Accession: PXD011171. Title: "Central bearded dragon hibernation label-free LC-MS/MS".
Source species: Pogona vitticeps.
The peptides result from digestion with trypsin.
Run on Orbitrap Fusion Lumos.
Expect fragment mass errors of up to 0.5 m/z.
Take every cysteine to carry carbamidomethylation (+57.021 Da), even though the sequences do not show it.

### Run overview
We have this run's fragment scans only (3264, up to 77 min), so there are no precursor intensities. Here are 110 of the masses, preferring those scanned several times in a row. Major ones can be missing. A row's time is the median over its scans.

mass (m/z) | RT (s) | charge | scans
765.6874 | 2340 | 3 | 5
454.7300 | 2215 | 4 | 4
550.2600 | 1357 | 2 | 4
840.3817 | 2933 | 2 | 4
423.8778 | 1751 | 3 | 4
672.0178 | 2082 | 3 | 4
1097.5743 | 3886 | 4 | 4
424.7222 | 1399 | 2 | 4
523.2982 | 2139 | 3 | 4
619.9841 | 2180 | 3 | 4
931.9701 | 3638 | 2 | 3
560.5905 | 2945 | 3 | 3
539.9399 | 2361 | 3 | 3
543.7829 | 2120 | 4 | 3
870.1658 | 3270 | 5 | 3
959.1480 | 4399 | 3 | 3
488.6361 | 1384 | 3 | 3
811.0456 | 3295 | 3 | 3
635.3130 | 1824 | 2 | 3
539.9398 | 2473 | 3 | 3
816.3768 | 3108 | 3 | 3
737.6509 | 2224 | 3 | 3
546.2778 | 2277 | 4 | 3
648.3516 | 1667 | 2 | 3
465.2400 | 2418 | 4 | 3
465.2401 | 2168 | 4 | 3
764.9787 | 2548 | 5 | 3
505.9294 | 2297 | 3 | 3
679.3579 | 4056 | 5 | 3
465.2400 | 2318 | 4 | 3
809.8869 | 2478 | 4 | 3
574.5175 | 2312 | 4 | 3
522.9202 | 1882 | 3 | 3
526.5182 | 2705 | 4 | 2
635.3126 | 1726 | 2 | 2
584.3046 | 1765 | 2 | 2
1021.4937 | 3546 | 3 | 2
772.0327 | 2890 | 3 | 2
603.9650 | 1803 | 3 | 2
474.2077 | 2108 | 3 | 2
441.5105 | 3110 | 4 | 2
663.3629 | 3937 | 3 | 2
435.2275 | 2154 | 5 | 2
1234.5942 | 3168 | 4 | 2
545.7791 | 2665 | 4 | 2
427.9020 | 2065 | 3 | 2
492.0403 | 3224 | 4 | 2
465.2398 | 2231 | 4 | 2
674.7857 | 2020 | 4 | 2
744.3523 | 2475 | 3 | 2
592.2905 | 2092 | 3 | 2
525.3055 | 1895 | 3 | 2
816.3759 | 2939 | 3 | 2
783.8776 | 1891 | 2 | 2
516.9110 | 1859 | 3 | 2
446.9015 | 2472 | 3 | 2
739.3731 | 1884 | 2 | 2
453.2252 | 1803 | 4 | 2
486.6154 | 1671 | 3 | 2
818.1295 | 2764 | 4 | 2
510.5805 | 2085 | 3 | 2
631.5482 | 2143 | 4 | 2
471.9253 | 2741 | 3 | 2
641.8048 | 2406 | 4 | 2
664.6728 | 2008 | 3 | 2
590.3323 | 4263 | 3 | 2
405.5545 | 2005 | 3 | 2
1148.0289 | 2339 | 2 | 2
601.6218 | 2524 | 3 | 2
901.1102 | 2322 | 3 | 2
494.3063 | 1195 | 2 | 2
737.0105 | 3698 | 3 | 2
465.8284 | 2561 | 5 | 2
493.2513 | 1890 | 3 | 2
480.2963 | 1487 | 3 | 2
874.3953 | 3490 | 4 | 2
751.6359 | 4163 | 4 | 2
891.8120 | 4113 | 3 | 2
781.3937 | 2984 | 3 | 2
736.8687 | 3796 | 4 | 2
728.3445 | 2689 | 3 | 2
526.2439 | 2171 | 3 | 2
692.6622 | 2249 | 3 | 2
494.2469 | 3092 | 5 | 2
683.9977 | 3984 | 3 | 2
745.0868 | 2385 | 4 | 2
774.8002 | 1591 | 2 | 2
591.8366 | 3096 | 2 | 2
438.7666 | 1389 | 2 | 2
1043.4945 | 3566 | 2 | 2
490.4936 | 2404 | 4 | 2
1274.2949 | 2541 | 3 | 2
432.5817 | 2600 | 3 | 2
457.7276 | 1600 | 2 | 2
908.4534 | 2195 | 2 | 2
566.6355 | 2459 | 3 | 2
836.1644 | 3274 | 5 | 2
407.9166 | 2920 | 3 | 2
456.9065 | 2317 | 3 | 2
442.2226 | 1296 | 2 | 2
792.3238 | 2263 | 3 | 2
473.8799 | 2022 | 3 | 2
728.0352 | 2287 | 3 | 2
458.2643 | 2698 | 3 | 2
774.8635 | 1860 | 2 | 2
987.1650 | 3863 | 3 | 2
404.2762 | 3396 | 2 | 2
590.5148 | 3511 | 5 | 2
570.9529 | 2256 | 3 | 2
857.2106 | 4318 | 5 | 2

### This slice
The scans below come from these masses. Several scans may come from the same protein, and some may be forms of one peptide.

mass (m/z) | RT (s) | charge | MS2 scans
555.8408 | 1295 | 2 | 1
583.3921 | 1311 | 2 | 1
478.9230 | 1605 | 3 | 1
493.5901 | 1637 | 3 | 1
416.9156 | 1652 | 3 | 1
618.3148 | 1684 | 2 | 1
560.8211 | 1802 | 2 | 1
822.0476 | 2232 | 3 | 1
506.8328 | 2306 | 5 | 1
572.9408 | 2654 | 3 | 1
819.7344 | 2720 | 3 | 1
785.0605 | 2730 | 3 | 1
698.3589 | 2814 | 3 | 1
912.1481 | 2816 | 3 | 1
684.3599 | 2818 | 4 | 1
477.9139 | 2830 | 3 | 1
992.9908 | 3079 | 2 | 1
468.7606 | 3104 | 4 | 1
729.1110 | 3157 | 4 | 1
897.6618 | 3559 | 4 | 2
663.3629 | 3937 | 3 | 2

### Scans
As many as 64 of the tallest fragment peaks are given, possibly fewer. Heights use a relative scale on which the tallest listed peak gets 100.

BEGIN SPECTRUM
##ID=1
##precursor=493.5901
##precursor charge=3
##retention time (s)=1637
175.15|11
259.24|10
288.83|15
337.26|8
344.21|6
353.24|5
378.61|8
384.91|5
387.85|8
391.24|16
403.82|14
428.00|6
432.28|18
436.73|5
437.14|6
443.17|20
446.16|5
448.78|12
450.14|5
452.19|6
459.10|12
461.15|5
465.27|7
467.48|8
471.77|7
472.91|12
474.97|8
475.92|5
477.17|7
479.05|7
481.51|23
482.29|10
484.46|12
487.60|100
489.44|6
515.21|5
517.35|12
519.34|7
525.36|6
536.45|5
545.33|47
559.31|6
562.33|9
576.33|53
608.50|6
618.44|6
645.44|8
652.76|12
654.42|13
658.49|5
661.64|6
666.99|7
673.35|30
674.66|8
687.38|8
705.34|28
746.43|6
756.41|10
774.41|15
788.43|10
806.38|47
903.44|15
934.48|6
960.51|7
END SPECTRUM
Marked peaks:
ion	m/z
y1+	175.15
y3+	391.24
y4+	519.34
y5+	576.33
y5++	288.83
y6+	705.34
y6++	353.24
y7+	806.38
y7++	403.82
y8+	934.48
y11++	618.44
b4+	432.28
b5+	545.33
b6+	673.35
b6++	337.26
b7+	774.41
b7++	387.85
b8+	903.44
b8++	452.19
b9+	960.51
b12++	652.76
y7-H2O+	788.43
b7-H2O+	756.41
b9-H2O++	471.77
a5+	517.35
y6-H2O+ or y12-H2O++	687.38
prec-H2O+++	487.60
Peptide candidates: {"SRTSIQTEGKTDR": "almost certain"}

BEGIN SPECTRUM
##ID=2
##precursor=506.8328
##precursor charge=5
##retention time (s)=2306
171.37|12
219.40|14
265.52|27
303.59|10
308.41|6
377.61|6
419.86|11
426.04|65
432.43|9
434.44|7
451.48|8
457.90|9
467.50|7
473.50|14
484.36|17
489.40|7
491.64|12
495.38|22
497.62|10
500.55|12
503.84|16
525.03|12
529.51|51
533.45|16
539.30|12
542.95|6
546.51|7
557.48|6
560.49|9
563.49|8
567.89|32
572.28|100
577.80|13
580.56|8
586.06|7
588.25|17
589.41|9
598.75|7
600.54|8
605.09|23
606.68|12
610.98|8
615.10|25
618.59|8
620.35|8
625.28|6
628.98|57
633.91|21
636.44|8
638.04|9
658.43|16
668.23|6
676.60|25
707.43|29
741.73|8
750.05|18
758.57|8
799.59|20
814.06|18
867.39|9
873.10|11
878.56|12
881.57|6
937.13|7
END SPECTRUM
Marked peaks: no assignments
Peptide candidates: unknown

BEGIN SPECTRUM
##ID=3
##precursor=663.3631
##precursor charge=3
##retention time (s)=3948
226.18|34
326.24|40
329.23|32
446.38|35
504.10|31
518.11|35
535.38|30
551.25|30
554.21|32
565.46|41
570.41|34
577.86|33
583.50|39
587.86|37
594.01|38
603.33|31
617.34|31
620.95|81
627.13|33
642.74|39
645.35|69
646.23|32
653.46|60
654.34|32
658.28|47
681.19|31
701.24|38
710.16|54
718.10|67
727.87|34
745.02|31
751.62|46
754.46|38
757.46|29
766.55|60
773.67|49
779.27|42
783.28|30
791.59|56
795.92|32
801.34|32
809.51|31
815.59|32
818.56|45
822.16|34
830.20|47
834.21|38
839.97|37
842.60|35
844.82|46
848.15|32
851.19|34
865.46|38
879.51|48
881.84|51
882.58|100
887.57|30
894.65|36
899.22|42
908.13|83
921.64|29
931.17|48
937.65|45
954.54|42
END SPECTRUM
Marked peaks:
ion	m/z
y2+	329.23
y4+	570.41
y6+	754.46
y8+	954.54
b2+	226.18
b5+	535.38
b9++	518.11
b12++	653.46
b13++	710.16
b8+ or y16-H2O++	921.64
Peptide candidates: {"KPPPDEKEIAEALKIFY": "almost certain"}

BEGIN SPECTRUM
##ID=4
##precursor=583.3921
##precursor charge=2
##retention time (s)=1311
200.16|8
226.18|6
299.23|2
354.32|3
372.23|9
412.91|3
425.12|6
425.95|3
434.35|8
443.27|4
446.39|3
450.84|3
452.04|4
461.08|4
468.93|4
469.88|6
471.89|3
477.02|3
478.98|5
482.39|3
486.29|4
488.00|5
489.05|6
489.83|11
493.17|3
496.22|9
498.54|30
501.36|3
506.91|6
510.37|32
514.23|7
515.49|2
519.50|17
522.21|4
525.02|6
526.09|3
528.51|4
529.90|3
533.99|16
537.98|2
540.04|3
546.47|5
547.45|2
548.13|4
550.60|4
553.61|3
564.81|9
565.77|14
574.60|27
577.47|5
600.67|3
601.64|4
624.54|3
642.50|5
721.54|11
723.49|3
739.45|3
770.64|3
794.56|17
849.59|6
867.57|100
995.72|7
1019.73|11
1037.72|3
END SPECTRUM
Marked peaks:
ion	m/z
y3+	372.23
y4+	443.27
y8+	867.57
y8++	434.35
y9+	995.72
y9++	498.54
b3+	299.23
b7+	723.49
b8+	794.56
b10+	1019.73
b10++	510.37
y2-H2O+	226.18
y3-H2O+	354.32
y8-H2O+	849.59
b6-H2O+	577.47
prec-H2O++	574.60
Peptide candidates: {"AVKAKPKAKPK": "almost certain"}

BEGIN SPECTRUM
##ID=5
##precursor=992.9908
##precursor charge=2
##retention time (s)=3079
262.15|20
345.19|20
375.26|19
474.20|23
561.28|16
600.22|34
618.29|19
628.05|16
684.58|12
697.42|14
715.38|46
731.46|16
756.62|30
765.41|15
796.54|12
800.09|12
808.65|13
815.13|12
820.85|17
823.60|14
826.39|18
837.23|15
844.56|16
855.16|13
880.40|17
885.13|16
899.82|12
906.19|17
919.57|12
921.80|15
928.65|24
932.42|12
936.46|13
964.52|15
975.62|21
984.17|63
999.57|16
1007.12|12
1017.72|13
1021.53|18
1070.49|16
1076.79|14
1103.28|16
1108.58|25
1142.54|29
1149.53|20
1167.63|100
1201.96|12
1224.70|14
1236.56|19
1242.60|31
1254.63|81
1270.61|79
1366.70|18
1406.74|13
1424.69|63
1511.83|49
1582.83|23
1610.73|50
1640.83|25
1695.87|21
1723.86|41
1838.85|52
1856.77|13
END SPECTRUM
Marked peaks:
ion	m/z
y2+	262.15
y3+	375.26
y6+	715.38
y8+	999.57
y9+	1070.49
y10+	1167.63
y11+	1254.63
y11++	628.05
y14+	1511.83
y14++	756.62
y15+	1640.83
y15++	820.85
y16++	885.13
y17++	928.65
b3+	345.19
b4+	474.20
b7+	731.46
b11+	1142.54
b12+	1270.61
b15+	1610.73
b16+	1723.86
b17+	1838.85
y6-H2O+	697.42
y7-NH3+	826.39
y10-H2O+	1149.53
y11-H2O+	1236.56
y17-H2O++	919.57
b6-H2O+	600.22
a12+	1242.60
a16+	1695.87
y4+ or b5+	561.28
y5+ or b6+	618.29
y12++ or b13++	684.58
y13-H2O+ or b14-H2O+	1406.74
y13+ or b14+	1424.69
prec-H2O++	984.17
Peptide candidates: {"[Acetyl]-SSQESGLSPARQPGWLDK": "almost certain"}

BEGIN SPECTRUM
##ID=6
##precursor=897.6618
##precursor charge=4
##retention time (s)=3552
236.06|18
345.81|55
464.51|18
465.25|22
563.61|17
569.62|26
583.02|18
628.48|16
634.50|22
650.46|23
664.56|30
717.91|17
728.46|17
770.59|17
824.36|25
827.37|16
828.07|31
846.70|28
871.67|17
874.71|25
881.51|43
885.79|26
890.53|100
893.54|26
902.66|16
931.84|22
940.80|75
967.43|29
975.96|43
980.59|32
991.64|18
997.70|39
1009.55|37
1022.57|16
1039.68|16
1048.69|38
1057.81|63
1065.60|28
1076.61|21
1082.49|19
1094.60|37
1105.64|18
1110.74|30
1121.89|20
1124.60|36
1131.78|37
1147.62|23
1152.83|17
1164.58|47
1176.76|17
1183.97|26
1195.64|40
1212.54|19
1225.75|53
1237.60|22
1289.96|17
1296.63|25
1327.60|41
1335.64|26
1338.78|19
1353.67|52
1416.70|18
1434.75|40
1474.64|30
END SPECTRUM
Marked peaks: no assignments
Peptide candidates: no reliable match

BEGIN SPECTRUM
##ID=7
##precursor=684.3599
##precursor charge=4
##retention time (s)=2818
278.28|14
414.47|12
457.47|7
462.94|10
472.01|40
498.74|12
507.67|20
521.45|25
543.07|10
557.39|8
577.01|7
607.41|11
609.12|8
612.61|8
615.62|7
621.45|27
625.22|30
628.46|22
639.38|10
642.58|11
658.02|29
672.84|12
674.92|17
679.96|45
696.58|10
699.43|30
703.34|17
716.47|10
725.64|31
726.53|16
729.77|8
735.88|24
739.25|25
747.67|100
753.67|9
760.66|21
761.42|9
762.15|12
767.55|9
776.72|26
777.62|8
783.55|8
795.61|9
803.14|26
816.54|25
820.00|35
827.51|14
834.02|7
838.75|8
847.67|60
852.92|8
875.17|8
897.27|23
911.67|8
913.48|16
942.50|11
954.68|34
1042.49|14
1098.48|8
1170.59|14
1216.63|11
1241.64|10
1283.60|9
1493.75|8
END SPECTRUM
Marked peaks:
ion	m/z
y2+	278.28
y7+	913.48
y7++	457.47
y8+	1042.49
y9+	1170.59
y10+	1283.60
y10++	642.58
y12+	1493.75
y12++	747.67
y12+++	498.74
y14++	847.67
y15++	897.27
y16++	954.68
y18+++	703.34
b5+	628.46
b7+	827.51
b7++	414.47
b8+	942.50
b8++	472.01
b9++	521.45
b11+	1241.64
b11++	621.45
b16++	911.67
b18+++	696.58
b21+++	820.00
y13-H2O++	803.14
b11-H2O++	612.61
prec-H2O++++	679.96
Peptide candidates: {"LQRTEAKDVAEPLLQEHQQIEMK": "almost certain"}

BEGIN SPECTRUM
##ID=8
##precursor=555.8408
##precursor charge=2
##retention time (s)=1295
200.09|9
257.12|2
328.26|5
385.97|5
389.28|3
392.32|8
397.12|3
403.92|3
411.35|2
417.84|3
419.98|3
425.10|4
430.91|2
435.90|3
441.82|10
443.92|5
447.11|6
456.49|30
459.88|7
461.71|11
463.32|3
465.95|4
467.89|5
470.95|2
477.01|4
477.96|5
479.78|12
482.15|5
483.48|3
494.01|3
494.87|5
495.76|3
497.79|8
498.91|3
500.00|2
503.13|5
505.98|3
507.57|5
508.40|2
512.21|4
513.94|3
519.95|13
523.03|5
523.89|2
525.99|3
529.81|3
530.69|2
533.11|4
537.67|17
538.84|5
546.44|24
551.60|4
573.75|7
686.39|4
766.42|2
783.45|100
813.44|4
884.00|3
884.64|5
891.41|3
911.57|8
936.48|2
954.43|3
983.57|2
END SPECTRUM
Marked peaks:
ion	m/z
y7+	686.39
y8+	783.45
y9+	911.57
y9++	456.49
b2+	200.09
b3+	328.26
b10+	936.48
y8-NH3+	766.42
prec-H2O++	546.44
Peptide candidates: {"AKKPAGASKPR": "almost certain"}

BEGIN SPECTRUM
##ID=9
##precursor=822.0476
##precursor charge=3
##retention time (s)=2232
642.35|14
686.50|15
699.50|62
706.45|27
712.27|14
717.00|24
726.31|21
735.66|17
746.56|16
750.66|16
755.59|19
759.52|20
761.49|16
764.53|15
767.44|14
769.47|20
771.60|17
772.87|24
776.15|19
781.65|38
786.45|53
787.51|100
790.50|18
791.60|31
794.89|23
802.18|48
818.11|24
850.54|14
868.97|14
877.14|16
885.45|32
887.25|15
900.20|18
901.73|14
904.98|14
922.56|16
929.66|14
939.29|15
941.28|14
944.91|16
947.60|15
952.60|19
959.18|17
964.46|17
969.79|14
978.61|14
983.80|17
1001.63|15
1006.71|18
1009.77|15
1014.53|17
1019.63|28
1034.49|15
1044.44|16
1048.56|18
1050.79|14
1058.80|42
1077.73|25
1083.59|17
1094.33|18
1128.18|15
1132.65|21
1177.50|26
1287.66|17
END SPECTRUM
Marked peaks:
ion	m/z
y6+	699.50
y7+	786.45
y9+	1014.53
y12+	1287.66
b6+	642.35
b9+	1048.56
b10+	1177.50
b19++	1044.44
y14++ or b14++	790.50
b8+ or y8+	885.45
Peptide candidates: {"TGQRAQENYEGSEEVSPPQTKE": "highly likely"}

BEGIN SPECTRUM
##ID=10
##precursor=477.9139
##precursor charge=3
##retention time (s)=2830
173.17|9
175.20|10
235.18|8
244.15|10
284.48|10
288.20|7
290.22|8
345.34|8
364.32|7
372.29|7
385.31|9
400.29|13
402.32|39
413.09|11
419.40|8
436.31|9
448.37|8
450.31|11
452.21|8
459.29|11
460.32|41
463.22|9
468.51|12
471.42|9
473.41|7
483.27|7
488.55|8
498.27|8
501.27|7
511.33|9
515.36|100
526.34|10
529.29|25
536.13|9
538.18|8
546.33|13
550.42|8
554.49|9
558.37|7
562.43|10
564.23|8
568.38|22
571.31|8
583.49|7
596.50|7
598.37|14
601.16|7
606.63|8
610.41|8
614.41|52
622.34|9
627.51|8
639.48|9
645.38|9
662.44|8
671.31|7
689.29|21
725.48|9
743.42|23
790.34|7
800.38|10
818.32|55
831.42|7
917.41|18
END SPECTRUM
Marked peaks: no assignments
Peptide candidates: unknown

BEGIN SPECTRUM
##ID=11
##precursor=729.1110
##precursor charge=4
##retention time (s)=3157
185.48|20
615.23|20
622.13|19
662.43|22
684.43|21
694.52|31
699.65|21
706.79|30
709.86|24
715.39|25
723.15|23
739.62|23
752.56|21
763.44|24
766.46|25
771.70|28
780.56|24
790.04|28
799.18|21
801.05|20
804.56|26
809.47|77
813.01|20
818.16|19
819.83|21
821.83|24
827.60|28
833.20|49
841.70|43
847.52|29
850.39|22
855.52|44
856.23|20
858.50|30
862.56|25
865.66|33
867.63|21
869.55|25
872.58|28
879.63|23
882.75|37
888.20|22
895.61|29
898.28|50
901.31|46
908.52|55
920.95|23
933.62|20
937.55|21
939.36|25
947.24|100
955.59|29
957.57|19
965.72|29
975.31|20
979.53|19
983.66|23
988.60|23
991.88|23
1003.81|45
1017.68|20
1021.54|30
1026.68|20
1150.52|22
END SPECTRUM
Marked peaks:
ion	m/z
y6+	694.52
y7+	809.47
y8+	908.52
y9+	1021.54
y10+	1150.52
y24+++	901.31
b15++	833.20
b16++	882.75
b17++	947.24
b18++	1003.81
Peptide candidates: {"VLYQEGSQANRHAPLVELVDEDSESK": "highly likely"}

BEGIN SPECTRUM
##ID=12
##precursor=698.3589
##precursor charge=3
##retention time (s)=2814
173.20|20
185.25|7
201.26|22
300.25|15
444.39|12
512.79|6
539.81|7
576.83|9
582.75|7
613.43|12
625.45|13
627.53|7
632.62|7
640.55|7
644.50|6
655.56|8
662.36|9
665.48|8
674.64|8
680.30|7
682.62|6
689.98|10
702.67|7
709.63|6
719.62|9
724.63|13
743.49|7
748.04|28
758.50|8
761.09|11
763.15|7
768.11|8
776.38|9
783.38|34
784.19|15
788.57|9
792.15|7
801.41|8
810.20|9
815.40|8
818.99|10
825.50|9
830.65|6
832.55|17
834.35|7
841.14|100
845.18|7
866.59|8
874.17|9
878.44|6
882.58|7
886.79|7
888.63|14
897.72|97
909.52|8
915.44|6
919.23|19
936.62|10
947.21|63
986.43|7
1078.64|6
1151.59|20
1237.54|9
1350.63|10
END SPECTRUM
Marked peaks:
ion	m/z
y4+	444.39
y10+	1078.64
y10++	539.81
y13++	719.62
y15++	783.38
y16++	841.14
y17++	897.72
y18++	947.21
b2+	201.26
b3+	300.25
b16++	825.50
b17++	874.17
y17-H2O++	888.63
b9-H2O+	882.58
b13-H2O++	662.36
a2+	173.20
y14++ or b15-H2O++	748.04
Peptide candidates: {"SLVIDAGEDDLGRGNHPLSK": "highly likely"}

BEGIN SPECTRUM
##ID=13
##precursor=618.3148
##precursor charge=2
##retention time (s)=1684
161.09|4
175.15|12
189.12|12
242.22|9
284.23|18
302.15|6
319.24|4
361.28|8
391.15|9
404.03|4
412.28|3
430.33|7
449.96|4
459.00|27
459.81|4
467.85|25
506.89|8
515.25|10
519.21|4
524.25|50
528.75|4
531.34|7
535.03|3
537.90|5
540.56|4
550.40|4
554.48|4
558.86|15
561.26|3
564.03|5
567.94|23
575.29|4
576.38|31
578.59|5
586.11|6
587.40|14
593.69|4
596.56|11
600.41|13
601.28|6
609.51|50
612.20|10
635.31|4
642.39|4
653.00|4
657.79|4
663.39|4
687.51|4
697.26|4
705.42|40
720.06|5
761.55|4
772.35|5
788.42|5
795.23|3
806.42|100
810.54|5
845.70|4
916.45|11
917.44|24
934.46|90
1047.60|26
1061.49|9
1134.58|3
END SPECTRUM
Against scan 1, this peptide measures about 243.13 Da lighter. Shared peaks include that scan's y1+, y3+, y4+, y5+, y6+, y7+ and y8+. Shifted by that mass: that scan's b4+ to 189.12 (b2+ here), b5+ to 302.15 (b3+ here), b6+ to 430.33 (b4+ here), b7+ to 531.34 (b5+ here).
Marked peaks:
ion	m/z
y1+	175.15
y3+	391.15
y4+	519.21
y5+	576.38
y6+	705.42
y7+	806.42
y8+	934.46
y8++	467.85
y9+	1047.60
y9++	524.25
y10+	1134.58
y10++	567.94
b2+	189.12
b3+	302.15
b4+	430.33
b5+	531.34
b10+	1061.49
y7-H2O+	788.42
y8-H2O+	916.45
y8-NH3+	917.44
y8-H2O++	459.00
y10-H2O++	558.86
b3-H2O+	284.23
b4-H2O+	412.28
b6-H2O+	642.39
a2+	161.09
prec-H2O++	609.51
Peptide candidates: {"TSIQTEGKTDR": "almost certain"}

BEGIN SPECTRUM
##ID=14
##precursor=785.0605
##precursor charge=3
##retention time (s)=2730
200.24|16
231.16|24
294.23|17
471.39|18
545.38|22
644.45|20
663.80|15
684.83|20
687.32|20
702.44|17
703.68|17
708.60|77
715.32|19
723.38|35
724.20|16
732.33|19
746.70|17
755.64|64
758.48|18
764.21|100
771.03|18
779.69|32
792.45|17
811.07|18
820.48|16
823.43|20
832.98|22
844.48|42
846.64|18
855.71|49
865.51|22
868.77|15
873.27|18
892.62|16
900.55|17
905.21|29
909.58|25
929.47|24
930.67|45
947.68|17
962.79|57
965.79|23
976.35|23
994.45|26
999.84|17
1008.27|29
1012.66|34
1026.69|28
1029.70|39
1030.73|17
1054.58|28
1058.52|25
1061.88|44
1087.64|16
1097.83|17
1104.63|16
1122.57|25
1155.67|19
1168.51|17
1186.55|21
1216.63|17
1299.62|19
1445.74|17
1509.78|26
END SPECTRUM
Marked peaks:
ion	m/z
y2+	294.23
y6+	792.45
y7+	929.47
y8+	1058.52
y9+	1186.55
y10+	1299.62
y12+	1509.78
y12++	755.64
y14++	855.71
y15++	905.21
y16++	962.79
y17++	1026.69
y17+++	684.83
y18++	1061.88
y18+++	708.60
b2+	231.16
b5+	545.38
b6+	644.45
b7+	715.32
b8+	844.48
b9++	471.39
b10+	1054.58
b16++	909.58
y9-H2O+	1168.51
y13-H2O++	811.07
y14-H2O++	846.64
b16-H2O++	900.55
Peptide candidates: {"TEAKDVAEPLLQEHQQIEM[Oxidation]K": "almost certain"}

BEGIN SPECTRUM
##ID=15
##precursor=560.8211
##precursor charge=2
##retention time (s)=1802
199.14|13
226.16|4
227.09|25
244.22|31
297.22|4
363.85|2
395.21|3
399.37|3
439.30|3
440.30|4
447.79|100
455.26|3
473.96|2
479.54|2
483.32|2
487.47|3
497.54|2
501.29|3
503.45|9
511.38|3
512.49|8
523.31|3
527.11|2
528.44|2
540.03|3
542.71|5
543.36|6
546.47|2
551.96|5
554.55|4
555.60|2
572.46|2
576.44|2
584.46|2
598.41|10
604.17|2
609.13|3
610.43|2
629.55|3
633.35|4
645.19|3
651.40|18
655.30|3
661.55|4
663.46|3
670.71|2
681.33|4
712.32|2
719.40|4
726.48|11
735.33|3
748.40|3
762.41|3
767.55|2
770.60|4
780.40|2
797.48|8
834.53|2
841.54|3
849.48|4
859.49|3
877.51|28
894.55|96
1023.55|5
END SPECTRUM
Marked peaks:
ion	m/z
y2+	244.22
y4+	440.30
y5+	511.38
y6+	598.41
y7+	726.48
y8+	797.48
y9+	894.55
y9++	447.79
y10+	1023.55
b2+	227.09
b4+	395.21
b5+	523.31
b6+	610.43
b7+	681.33
b9+	877.51
y2-H2O+	226.16
y10-H2O++	503.45
b9-H2O+	859.49
a2+	199.14
a9+	849.48
Peptide candidates: {"PEPAKSAPVPK": "almost certain"}

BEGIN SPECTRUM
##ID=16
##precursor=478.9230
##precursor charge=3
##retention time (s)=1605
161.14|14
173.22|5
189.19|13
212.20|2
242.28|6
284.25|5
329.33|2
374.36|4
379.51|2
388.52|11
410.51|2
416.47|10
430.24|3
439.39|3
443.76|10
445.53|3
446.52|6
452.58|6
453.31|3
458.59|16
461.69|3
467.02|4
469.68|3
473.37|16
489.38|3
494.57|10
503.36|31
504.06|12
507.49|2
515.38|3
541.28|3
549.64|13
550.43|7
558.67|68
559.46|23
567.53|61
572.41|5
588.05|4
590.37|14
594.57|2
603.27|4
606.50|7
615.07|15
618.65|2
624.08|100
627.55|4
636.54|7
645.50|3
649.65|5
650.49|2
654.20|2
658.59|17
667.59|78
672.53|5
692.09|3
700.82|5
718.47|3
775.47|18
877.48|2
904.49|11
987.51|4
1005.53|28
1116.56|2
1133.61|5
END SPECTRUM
Against scan 13, this peptide measures about 199.13 Da heavier. Recurring here: scan 13's b2+ and b4+. Moved by the same mass: that scan's y1+ to 374.36 (y3+ here), y3+ to 590.37 (y5+ here), y4+ to 718.47 (y6+ here), y5+ to 775.47 (y7+ here), y6+ to 904.49 (y8+ here).
Marked peaks:
ion	m/z
y3+	374.36
y4+	489.38
y5+	590.37
y6+	718.47
y7+	775.47
y7++	388.52
y8+	904.49
y9+	1005.53
y9++	503.36
y10+	1133.61
y10++	567.53
y11++	624.08
y11+++	416.47
y12++	667.59
b2+	189.19
b4+	430.24
y5-H2O+	572.41
y8-H2O++	443.76
y9-H2O+	987.51
y10-NH3+	1116.56
y11-H2O++	615.07
y12-H2O++	658.59
b3-H2O+	284.25
a2+	161.14
Peptide candidates: {"TSIQTEGKTDRAK": "almost certain"}

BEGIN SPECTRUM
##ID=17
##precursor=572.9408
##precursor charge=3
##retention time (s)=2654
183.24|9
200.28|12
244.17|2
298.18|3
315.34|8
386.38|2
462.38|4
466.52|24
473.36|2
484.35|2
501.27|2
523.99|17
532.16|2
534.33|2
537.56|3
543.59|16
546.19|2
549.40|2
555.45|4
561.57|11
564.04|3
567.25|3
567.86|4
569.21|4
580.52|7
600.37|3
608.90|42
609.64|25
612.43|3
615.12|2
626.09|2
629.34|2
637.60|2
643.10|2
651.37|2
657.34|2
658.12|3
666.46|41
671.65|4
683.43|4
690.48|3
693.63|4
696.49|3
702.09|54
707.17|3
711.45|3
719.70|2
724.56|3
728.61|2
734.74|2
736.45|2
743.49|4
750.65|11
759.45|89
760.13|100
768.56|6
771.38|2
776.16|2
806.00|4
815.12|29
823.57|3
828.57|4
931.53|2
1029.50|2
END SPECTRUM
Marked peaks:
ion	m/z
y9+	931.53
y9++	466.52
y10++	523.99
y11++	580.52
y13++	666.46
y14++	702.09
y15++	759.45
y16++	823.57
b2+	200.28
b3+	315.34
b15++	743.49
y5-NH3+	555.45
y15-H2O++	750.65
y16-H2O+++	543.59
b2-NH3+	183.24
b13++ or y12++	608.90
Peptide candidates: {"AQDADGLDCAAGAIRGR": "almost certain"}

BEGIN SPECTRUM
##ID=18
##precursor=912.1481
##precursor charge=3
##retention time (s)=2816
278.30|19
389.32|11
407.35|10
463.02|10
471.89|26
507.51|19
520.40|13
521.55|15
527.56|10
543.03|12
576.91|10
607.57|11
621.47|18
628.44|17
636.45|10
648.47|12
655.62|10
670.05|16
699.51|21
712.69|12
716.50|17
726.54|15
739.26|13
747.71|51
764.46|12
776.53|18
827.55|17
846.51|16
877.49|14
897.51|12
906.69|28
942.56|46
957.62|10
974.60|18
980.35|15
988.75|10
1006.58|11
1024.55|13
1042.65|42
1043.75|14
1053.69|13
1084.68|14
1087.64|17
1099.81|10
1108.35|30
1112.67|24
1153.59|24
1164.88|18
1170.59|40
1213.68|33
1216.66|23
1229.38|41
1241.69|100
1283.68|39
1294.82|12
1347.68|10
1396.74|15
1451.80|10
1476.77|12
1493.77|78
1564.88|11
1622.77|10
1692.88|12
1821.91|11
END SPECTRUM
Same neutral mass as scan 7, at another charge and at about the same time. Shared peaks include scan 7's b11+, b11++, y2+, y8+, y9+, y10+, y12+ and y12++.
Marked peaks:
ion	m/z
y2+	278.30
y3+	407.35
y4+	520.40
y5+	648.47
y6+	776.53
y8+	1042.65
y9+	1170.59
y10+	1283.68
y11+	1396.74
y12+	1493.77
y12++	747.71
y13+	1622.77
b5+	628.44
b7+	827.55
b8+	942.56
b8++	471.89
b9++	521.55
b10+	1112.67
b11+	1241.69
b11++	621.47
b12++	670.05
b13+	1451.80
b13++	726.54
b14+	1564.88
b15+	1692.88
b16+	1821.91
b17++	980.35
b19++	1108.35
b20++	1164.88
b21++	1229.38
b22++	1294.82
y9-NH3+	1153.59
y12-NH3+	1476.77
a10+	1084.68
b19+++ or y12-NH3++	739.26
y8-H2O+ or b9-NH3+	1024.55
y8+ isotope	1043.75
Peptide candidates: {"LQRTEAKDVAEPLLQEHQQIEMK": "almost certain"}

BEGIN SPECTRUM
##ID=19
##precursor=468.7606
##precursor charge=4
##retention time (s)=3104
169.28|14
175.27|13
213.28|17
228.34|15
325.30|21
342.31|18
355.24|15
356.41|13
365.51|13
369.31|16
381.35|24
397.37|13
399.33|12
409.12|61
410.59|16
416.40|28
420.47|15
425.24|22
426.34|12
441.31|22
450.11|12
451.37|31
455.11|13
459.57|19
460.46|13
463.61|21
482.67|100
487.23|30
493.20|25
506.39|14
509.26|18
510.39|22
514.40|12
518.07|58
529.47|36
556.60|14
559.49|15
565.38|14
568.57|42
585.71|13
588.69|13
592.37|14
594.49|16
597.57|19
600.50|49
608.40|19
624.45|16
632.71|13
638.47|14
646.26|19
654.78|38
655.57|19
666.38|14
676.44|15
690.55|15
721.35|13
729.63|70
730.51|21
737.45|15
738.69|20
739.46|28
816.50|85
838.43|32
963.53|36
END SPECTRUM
Marked peaks:
ion	m/z
y1+	175.27
y3+	416.40
y4+	529.47
y5+	600.50
y6+	729.63
y6++	365.51
y7+	816.50
y7++	409.12
y8+	963.53
y8++	482.67
y9++	518.07
y10++	568.57
y12++	690.55
b2+	228.34
b3+	325.30
b6+	608.40
b7+	737.45
b7++	369.31
b8+	838.43
y3-NH3+	399.33
b5+ or y13+++	493.20
y6+ isotope	730.51
Peptide candidates: {"VKPAPDETAFSEALLKR": "almost certain"}

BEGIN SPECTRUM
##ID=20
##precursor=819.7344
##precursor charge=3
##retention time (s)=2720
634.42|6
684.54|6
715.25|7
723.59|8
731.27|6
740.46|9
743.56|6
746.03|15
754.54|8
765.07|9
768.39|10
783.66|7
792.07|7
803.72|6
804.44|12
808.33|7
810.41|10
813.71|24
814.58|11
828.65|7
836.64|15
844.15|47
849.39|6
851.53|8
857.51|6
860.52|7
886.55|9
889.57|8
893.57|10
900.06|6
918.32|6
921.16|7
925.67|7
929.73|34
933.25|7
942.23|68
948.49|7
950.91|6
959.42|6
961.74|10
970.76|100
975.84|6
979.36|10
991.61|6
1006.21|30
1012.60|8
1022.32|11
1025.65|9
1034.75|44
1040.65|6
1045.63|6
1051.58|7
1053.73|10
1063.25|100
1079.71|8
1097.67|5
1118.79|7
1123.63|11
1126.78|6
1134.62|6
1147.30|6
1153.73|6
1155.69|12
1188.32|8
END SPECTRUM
Marked peaks:
ion	m/z
y6+	634.42
y9+	889.57
y12+	1134.62
y18++	844.15
y19++	893.57
y20++	942.23
y21++	970.76
y22++	1006.21
y23++	1034.75
y24++	1063.25
y26++	1155.69
y23-H2O++	1025.65
b10-H2O+	810.41
prec-H2O+++	813.71
Peptide candidates: {"FGQGGAGPVGGQGPRGMGPGTPAAYGR": "almost certain"}

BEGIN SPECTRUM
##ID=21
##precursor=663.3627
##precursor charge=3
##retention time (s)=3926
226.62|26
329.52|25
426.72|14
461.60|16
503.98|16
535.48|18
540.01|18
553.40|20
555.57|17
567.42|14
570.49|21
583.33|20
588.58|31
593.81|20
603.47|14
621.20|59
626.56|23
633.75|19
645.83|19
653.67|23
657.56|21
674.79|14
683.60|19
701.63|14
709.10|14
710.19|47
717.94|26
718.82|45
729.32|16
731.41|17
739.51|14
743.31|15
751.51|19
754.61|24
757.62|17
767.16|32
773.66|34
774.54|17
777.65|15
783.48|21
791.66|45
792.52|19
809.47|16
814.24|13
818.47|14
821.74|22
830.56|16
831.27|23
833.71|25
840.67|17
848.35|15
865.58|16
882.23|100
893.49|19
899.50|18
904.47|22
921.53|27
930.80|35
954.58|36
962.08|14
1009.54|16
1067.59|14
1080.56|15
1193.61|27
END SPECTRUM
The same precursor as scan 3 and at about the same time. Shared peaks include scan 3's b5+, b12++, b13++, y4+, y6+ and y8+.
Marked peaks:
ion	m/z
y4+	570.49
y5+	683.60
y6+	754.61
y8+	954.58
y9+	1067.59
y14++	833.71
y15++	882.23
y15+++	588.58
y16++	930.80
b5+	535.48
b8+	921.53
b8++	461.60
b12++	653.67
b13++	710.19
b15++	830.56
b16++	904.47
y7-H2O+	865.58
b15-H2O++	821.74
b10++ or y4-NH3+	553.40
prec-H2O+++	657.56
Peptide candidates: {"KPPPDEKEIAEALKIFY": "almost certain"}

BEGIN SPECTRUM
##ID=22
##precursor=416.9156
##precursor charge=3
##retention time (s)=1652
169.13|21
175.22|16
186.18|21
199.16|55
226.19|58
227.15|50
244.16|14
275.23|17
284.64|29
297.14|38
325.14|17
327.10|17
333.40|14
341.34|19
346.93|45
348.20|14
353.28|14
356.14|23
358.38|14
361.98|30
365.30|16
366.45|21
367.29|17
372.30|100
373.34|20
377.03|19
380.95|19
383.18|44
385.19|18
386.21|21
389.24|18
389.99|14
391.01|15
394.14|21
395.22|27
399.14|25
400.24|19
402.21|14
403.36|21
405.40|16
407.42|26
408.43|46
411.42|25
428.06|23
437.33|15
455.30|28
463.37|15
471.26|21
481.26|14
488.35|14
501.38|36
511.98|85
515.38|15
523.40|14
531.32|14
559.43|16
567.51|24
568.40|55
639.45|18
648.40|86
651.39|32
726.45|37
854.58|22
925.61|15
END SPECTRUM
Relative to scan 15, this peptide measures about 128.10 Da heavier. Recurring here: that scan's b4+ and b5+. Moved by the same mass: that scan's y2+ to 372.30 (y3+ here), y4+ to 568.40 (y5+ here), y5+ to 639.45 (y6+ here), y6+ to 726.45 (y7+ here), y7+ to 854.58 (y8+ here).
Marked peaks:
ion	m/z
y2+	275.23
y3+	372.30
y4+	471.26
y5+	568.40
y6+	639.45
y7+	726.45
y8+	854.58
y8++	428.06
y9+	925.61
y9++	463.37
y10++	511.98
b4+	395.22
b5+	523.40
b7++	341.34
b8++	389.99
a2+	199.16
y3+ isotope	373.34
Peptide candidates: {"PEPAKSAPVPKK": "almost certain"}

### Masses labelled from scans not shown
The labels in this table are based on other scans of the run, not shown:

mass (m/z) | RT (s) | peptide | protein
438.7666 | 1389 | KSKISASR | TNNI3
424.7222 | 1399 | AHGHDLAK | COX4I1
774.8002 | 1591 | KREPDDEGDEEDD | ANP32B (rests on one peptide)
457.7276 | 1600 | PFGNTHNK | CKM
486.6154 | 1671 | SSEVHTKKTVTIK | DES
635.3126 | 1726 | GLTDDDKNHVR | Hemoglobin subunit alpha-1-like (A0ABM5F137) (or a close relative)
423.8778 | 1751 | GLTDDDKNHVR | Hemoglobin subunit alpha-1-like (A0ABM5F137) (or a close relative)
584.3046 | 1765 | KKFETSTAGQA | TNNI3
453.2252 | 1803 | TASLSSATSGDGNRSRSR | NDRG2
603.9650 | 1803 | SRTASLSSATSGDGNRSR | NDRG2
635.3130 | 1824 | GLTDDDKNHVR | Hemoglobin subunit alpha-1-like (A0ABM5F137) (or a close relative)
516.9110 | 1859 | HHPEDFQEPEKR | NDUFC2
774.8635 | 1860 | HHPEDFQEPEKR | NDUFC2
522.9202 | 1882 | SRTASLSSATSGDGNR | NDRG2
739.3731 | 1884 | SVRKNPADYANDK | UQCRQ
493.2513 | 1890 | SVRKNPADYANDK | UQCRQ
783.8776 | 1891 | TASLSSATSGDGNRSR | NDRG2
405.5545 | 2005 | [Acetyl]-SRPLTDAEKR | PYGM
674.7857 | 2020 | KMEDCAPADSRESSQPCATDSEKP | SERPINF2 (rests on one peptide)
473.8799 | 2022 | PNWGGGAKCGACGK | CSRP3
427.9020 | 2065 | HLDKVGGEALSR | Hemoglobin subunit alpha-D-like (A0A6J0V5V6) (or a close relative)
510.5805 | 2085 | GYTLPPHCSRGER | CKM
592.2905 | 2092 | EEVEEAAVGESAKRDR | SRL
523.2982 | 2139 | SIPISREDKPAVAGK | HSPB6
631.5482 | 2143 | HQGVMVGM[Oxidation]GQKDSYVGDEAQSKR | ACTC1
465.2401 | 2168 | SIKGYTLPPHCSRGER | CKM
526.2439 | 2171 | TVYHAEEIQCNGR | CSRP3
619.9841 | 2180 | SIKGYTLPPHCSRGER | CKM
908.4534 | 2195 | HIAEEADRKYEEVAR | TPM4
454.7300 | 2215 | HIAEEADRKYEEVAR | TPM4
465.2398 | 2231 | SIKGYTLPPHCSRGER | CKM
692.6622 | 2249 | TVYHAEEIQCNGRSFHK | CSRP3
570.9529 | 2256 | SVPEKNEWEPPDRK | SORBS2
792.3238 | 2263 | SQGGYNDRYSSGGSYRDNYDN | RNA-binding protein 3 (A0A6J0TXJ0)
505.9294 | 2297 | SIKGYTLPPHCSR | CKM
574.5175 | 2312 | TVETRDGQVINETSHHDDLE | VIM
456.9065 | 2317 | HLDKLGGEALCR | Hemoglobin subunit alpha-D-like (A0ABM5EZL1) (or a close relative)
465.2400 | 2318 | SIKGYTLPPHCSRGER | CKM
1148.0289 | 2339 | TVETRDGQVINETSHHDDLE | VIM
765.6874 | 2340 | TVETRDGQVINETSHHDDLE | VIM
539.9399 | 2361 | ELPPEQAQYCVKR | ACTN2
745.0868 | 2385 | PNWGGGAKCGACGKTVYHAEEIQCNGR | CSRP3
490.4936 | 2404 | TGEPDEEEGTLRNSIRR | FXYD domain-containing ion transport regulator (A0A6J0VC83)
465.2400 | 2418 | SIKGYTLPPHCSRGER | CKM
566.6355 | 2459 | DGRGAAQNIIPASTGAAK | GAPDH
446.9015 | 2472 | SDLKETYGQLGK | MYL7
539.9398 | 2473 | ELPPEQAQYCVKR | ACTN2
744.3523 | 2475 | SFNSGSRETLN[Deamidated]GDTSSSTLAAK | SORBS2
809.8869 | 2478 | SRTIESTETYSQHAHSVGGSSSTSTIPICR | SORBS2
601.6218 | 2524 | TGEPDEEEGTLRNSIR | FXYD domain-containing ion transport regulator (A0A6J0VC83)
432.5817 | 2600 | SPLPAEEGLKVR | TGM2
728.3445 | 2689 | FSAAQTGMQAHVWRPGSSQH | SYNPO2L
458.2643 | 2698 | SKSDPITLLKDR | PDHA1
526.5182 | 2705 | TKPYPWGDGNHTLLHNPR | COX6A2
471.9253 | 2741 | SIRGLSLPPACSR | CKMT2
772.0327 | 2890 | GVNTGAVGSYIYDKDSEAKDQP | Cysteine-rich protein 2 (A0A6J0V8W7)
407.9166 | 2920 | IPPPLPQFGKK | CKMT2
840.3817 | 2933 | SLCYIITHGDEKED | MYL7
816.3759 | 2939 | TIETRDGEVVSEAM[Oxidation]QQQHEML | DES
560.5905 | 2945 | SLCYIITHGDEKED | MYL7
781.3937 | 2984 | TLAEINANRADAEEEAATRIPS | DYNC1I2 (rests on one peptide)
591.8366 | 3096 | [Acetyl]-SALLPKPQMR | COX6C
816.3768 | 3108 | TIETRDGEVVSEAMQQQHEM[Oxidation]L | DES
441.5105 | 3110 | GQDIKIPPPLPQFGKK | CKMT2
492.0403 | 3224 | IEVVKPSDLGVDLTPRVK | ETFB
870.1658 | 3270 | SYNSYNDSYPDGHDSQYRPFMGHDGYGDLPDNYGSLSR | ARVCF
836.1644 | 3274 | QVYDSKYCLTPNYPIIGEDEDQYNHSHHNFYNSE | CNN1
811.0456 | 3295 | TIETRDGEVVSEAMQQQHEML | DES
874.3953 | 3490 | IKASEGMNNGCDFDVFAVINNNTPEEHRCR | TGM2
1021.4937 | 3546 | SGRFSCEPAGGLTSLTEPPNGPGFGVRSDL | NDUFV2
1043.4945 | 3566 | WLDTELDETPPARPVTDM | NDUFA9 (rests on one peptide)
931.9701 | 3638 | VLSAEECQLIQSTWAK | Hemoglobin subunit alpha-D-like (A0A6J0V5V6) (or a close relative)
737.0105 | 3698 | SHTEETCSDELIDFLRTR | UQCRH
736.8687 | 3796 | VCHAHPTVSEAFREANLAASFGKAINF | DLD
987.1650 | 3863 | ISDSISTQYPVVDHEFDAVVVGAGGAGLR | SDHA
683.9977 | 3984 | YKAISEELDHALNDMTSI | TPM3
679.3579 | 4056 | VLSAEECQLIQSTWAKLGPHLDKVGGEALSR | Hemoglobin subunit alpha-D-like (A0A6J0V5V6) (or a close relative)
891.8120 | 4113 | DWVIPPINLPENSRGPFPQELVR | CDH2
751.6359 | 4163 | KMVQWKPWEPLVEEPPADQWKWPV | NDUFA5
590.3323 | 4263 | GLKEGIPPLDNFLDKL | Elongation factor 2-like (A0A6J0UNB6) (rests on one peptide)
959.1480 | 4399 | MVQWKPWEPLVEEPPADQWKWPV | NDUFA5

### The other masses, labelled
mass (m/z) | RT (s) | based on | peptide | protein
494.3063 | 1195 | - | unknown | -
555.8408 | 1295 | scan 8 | AKKPAGASKPR | Histone H1-like (A0A6J0U403)
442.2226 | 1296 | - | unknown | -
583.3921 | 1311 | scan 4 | AVKAKPKAKPK | Histone H1-like (A0A6J0U403)
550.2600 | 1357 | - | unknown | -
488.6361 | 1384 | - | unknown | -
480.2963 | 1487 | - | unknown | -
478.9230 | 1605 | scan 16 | TSIQTEGKTDRAK | CTNNA3
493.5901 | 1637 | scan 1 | SRTSIQTEGKTDR | CTNNA3
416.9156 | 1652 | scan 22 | PEPAKSAPVPKK | Histone H2B (A0A6J0V1X5)
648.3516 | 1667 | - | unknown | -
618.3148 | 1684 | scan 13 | TSIQTEGKTDR | CTNNA3
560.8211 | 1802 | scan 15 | PEPAKSAPVPK | Histone H2B (A0A6J0V1X5)
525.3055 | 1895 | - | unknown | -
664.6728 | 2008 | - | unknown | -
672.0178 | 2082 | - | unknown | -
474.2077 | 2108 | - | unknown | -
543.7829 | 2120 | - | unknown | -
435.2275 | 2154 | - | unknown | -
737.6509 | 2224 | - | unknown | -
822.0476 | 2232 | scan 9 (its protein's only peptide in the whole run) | TGQRAQENYEGSEEVSPPQTKE | USP9X (rests on one peptide)
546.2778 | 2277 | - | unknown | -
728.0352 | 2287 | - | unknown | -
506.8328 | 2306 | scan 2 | unknown | -
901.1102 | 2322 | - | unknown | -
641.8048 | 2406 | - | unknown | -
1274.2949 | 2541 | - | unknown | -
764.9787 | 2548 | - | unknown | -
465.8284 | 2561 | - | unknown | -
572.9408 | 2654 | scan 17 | AQDADGLDCAAGAIRGR | CTNNA3
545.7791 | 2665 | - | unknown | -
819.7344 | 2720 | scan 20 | FGQGGAGPVGGQGPRGMGPGTPAAYGR | SFPQ
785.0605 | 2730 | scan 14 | TEAKDVAEPLLQEHQQIEM[Oxidation]K | SLC4A1
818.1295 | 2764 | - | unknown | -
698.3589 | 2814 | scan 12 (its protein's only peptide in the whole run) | SLVIDAGEDDLGRGNHPLSK | CCS (rests on one peptide)
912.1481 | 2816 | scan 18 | LQRTEAKDVAEPLLQEHQQIEMK | SLC4A1
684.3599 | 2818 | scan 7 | LQRTEAKDVAEPLLQEHQQIEMK | SLC4A1
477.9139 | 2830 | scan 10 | unknown | -
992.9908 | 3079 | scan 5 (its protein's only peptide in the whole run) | [Acetyl]-SSQESGLSPARQPGWLDK | NDUFB6 (rests on one peptide)
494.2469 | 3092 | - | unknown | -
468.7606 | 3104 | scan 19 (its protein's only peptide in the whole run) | VKPAPDETAFSEALLKR | ILF2 (rests on one peptide)
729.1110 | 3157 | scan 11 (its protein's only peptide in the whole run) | VLYQEGSQANRHAPLVELVDEDSESK | MCCC1 (rests on one peptide)
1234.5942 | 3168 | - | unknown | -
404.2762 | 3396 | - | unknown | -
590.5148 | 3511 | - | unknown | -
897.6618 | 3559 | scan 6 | unknown | -
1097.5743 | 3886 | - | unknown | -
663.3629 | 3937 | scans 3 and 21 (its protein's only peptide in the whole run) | KPPPDEKEIAEALKIFY | glutathione transferase (A0ABM5GG55) (rests on one peptide)
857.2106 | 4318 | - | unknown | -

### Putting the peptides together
- Scans 1, 13, 16 and 17: 4 peptides of Catenin alpha-3 isoform X1 (CTNNA3, A0ABM5G0V6). These scans cover residues 528-544 and 648-662 of its 896 residues.
- Scans 4 and 8: 2 peptides of Histone H1-like (LOC110081856, A0A6J0U403). These scans cover residues 23-33 and 197-207 of its 224 residues.
- Scans 7, 14 and 18: 2 peptides of Anion exchange protein (SLC4A1, A0ABM5GRM5). These scans cover residues 248-270 of its 1017 residues.
- Scans 15 and 22: 2 peptides of Histone H2B (LOC110088288, A0A6J0V1X5). These scans cover residues 2-13 of its 126 residues.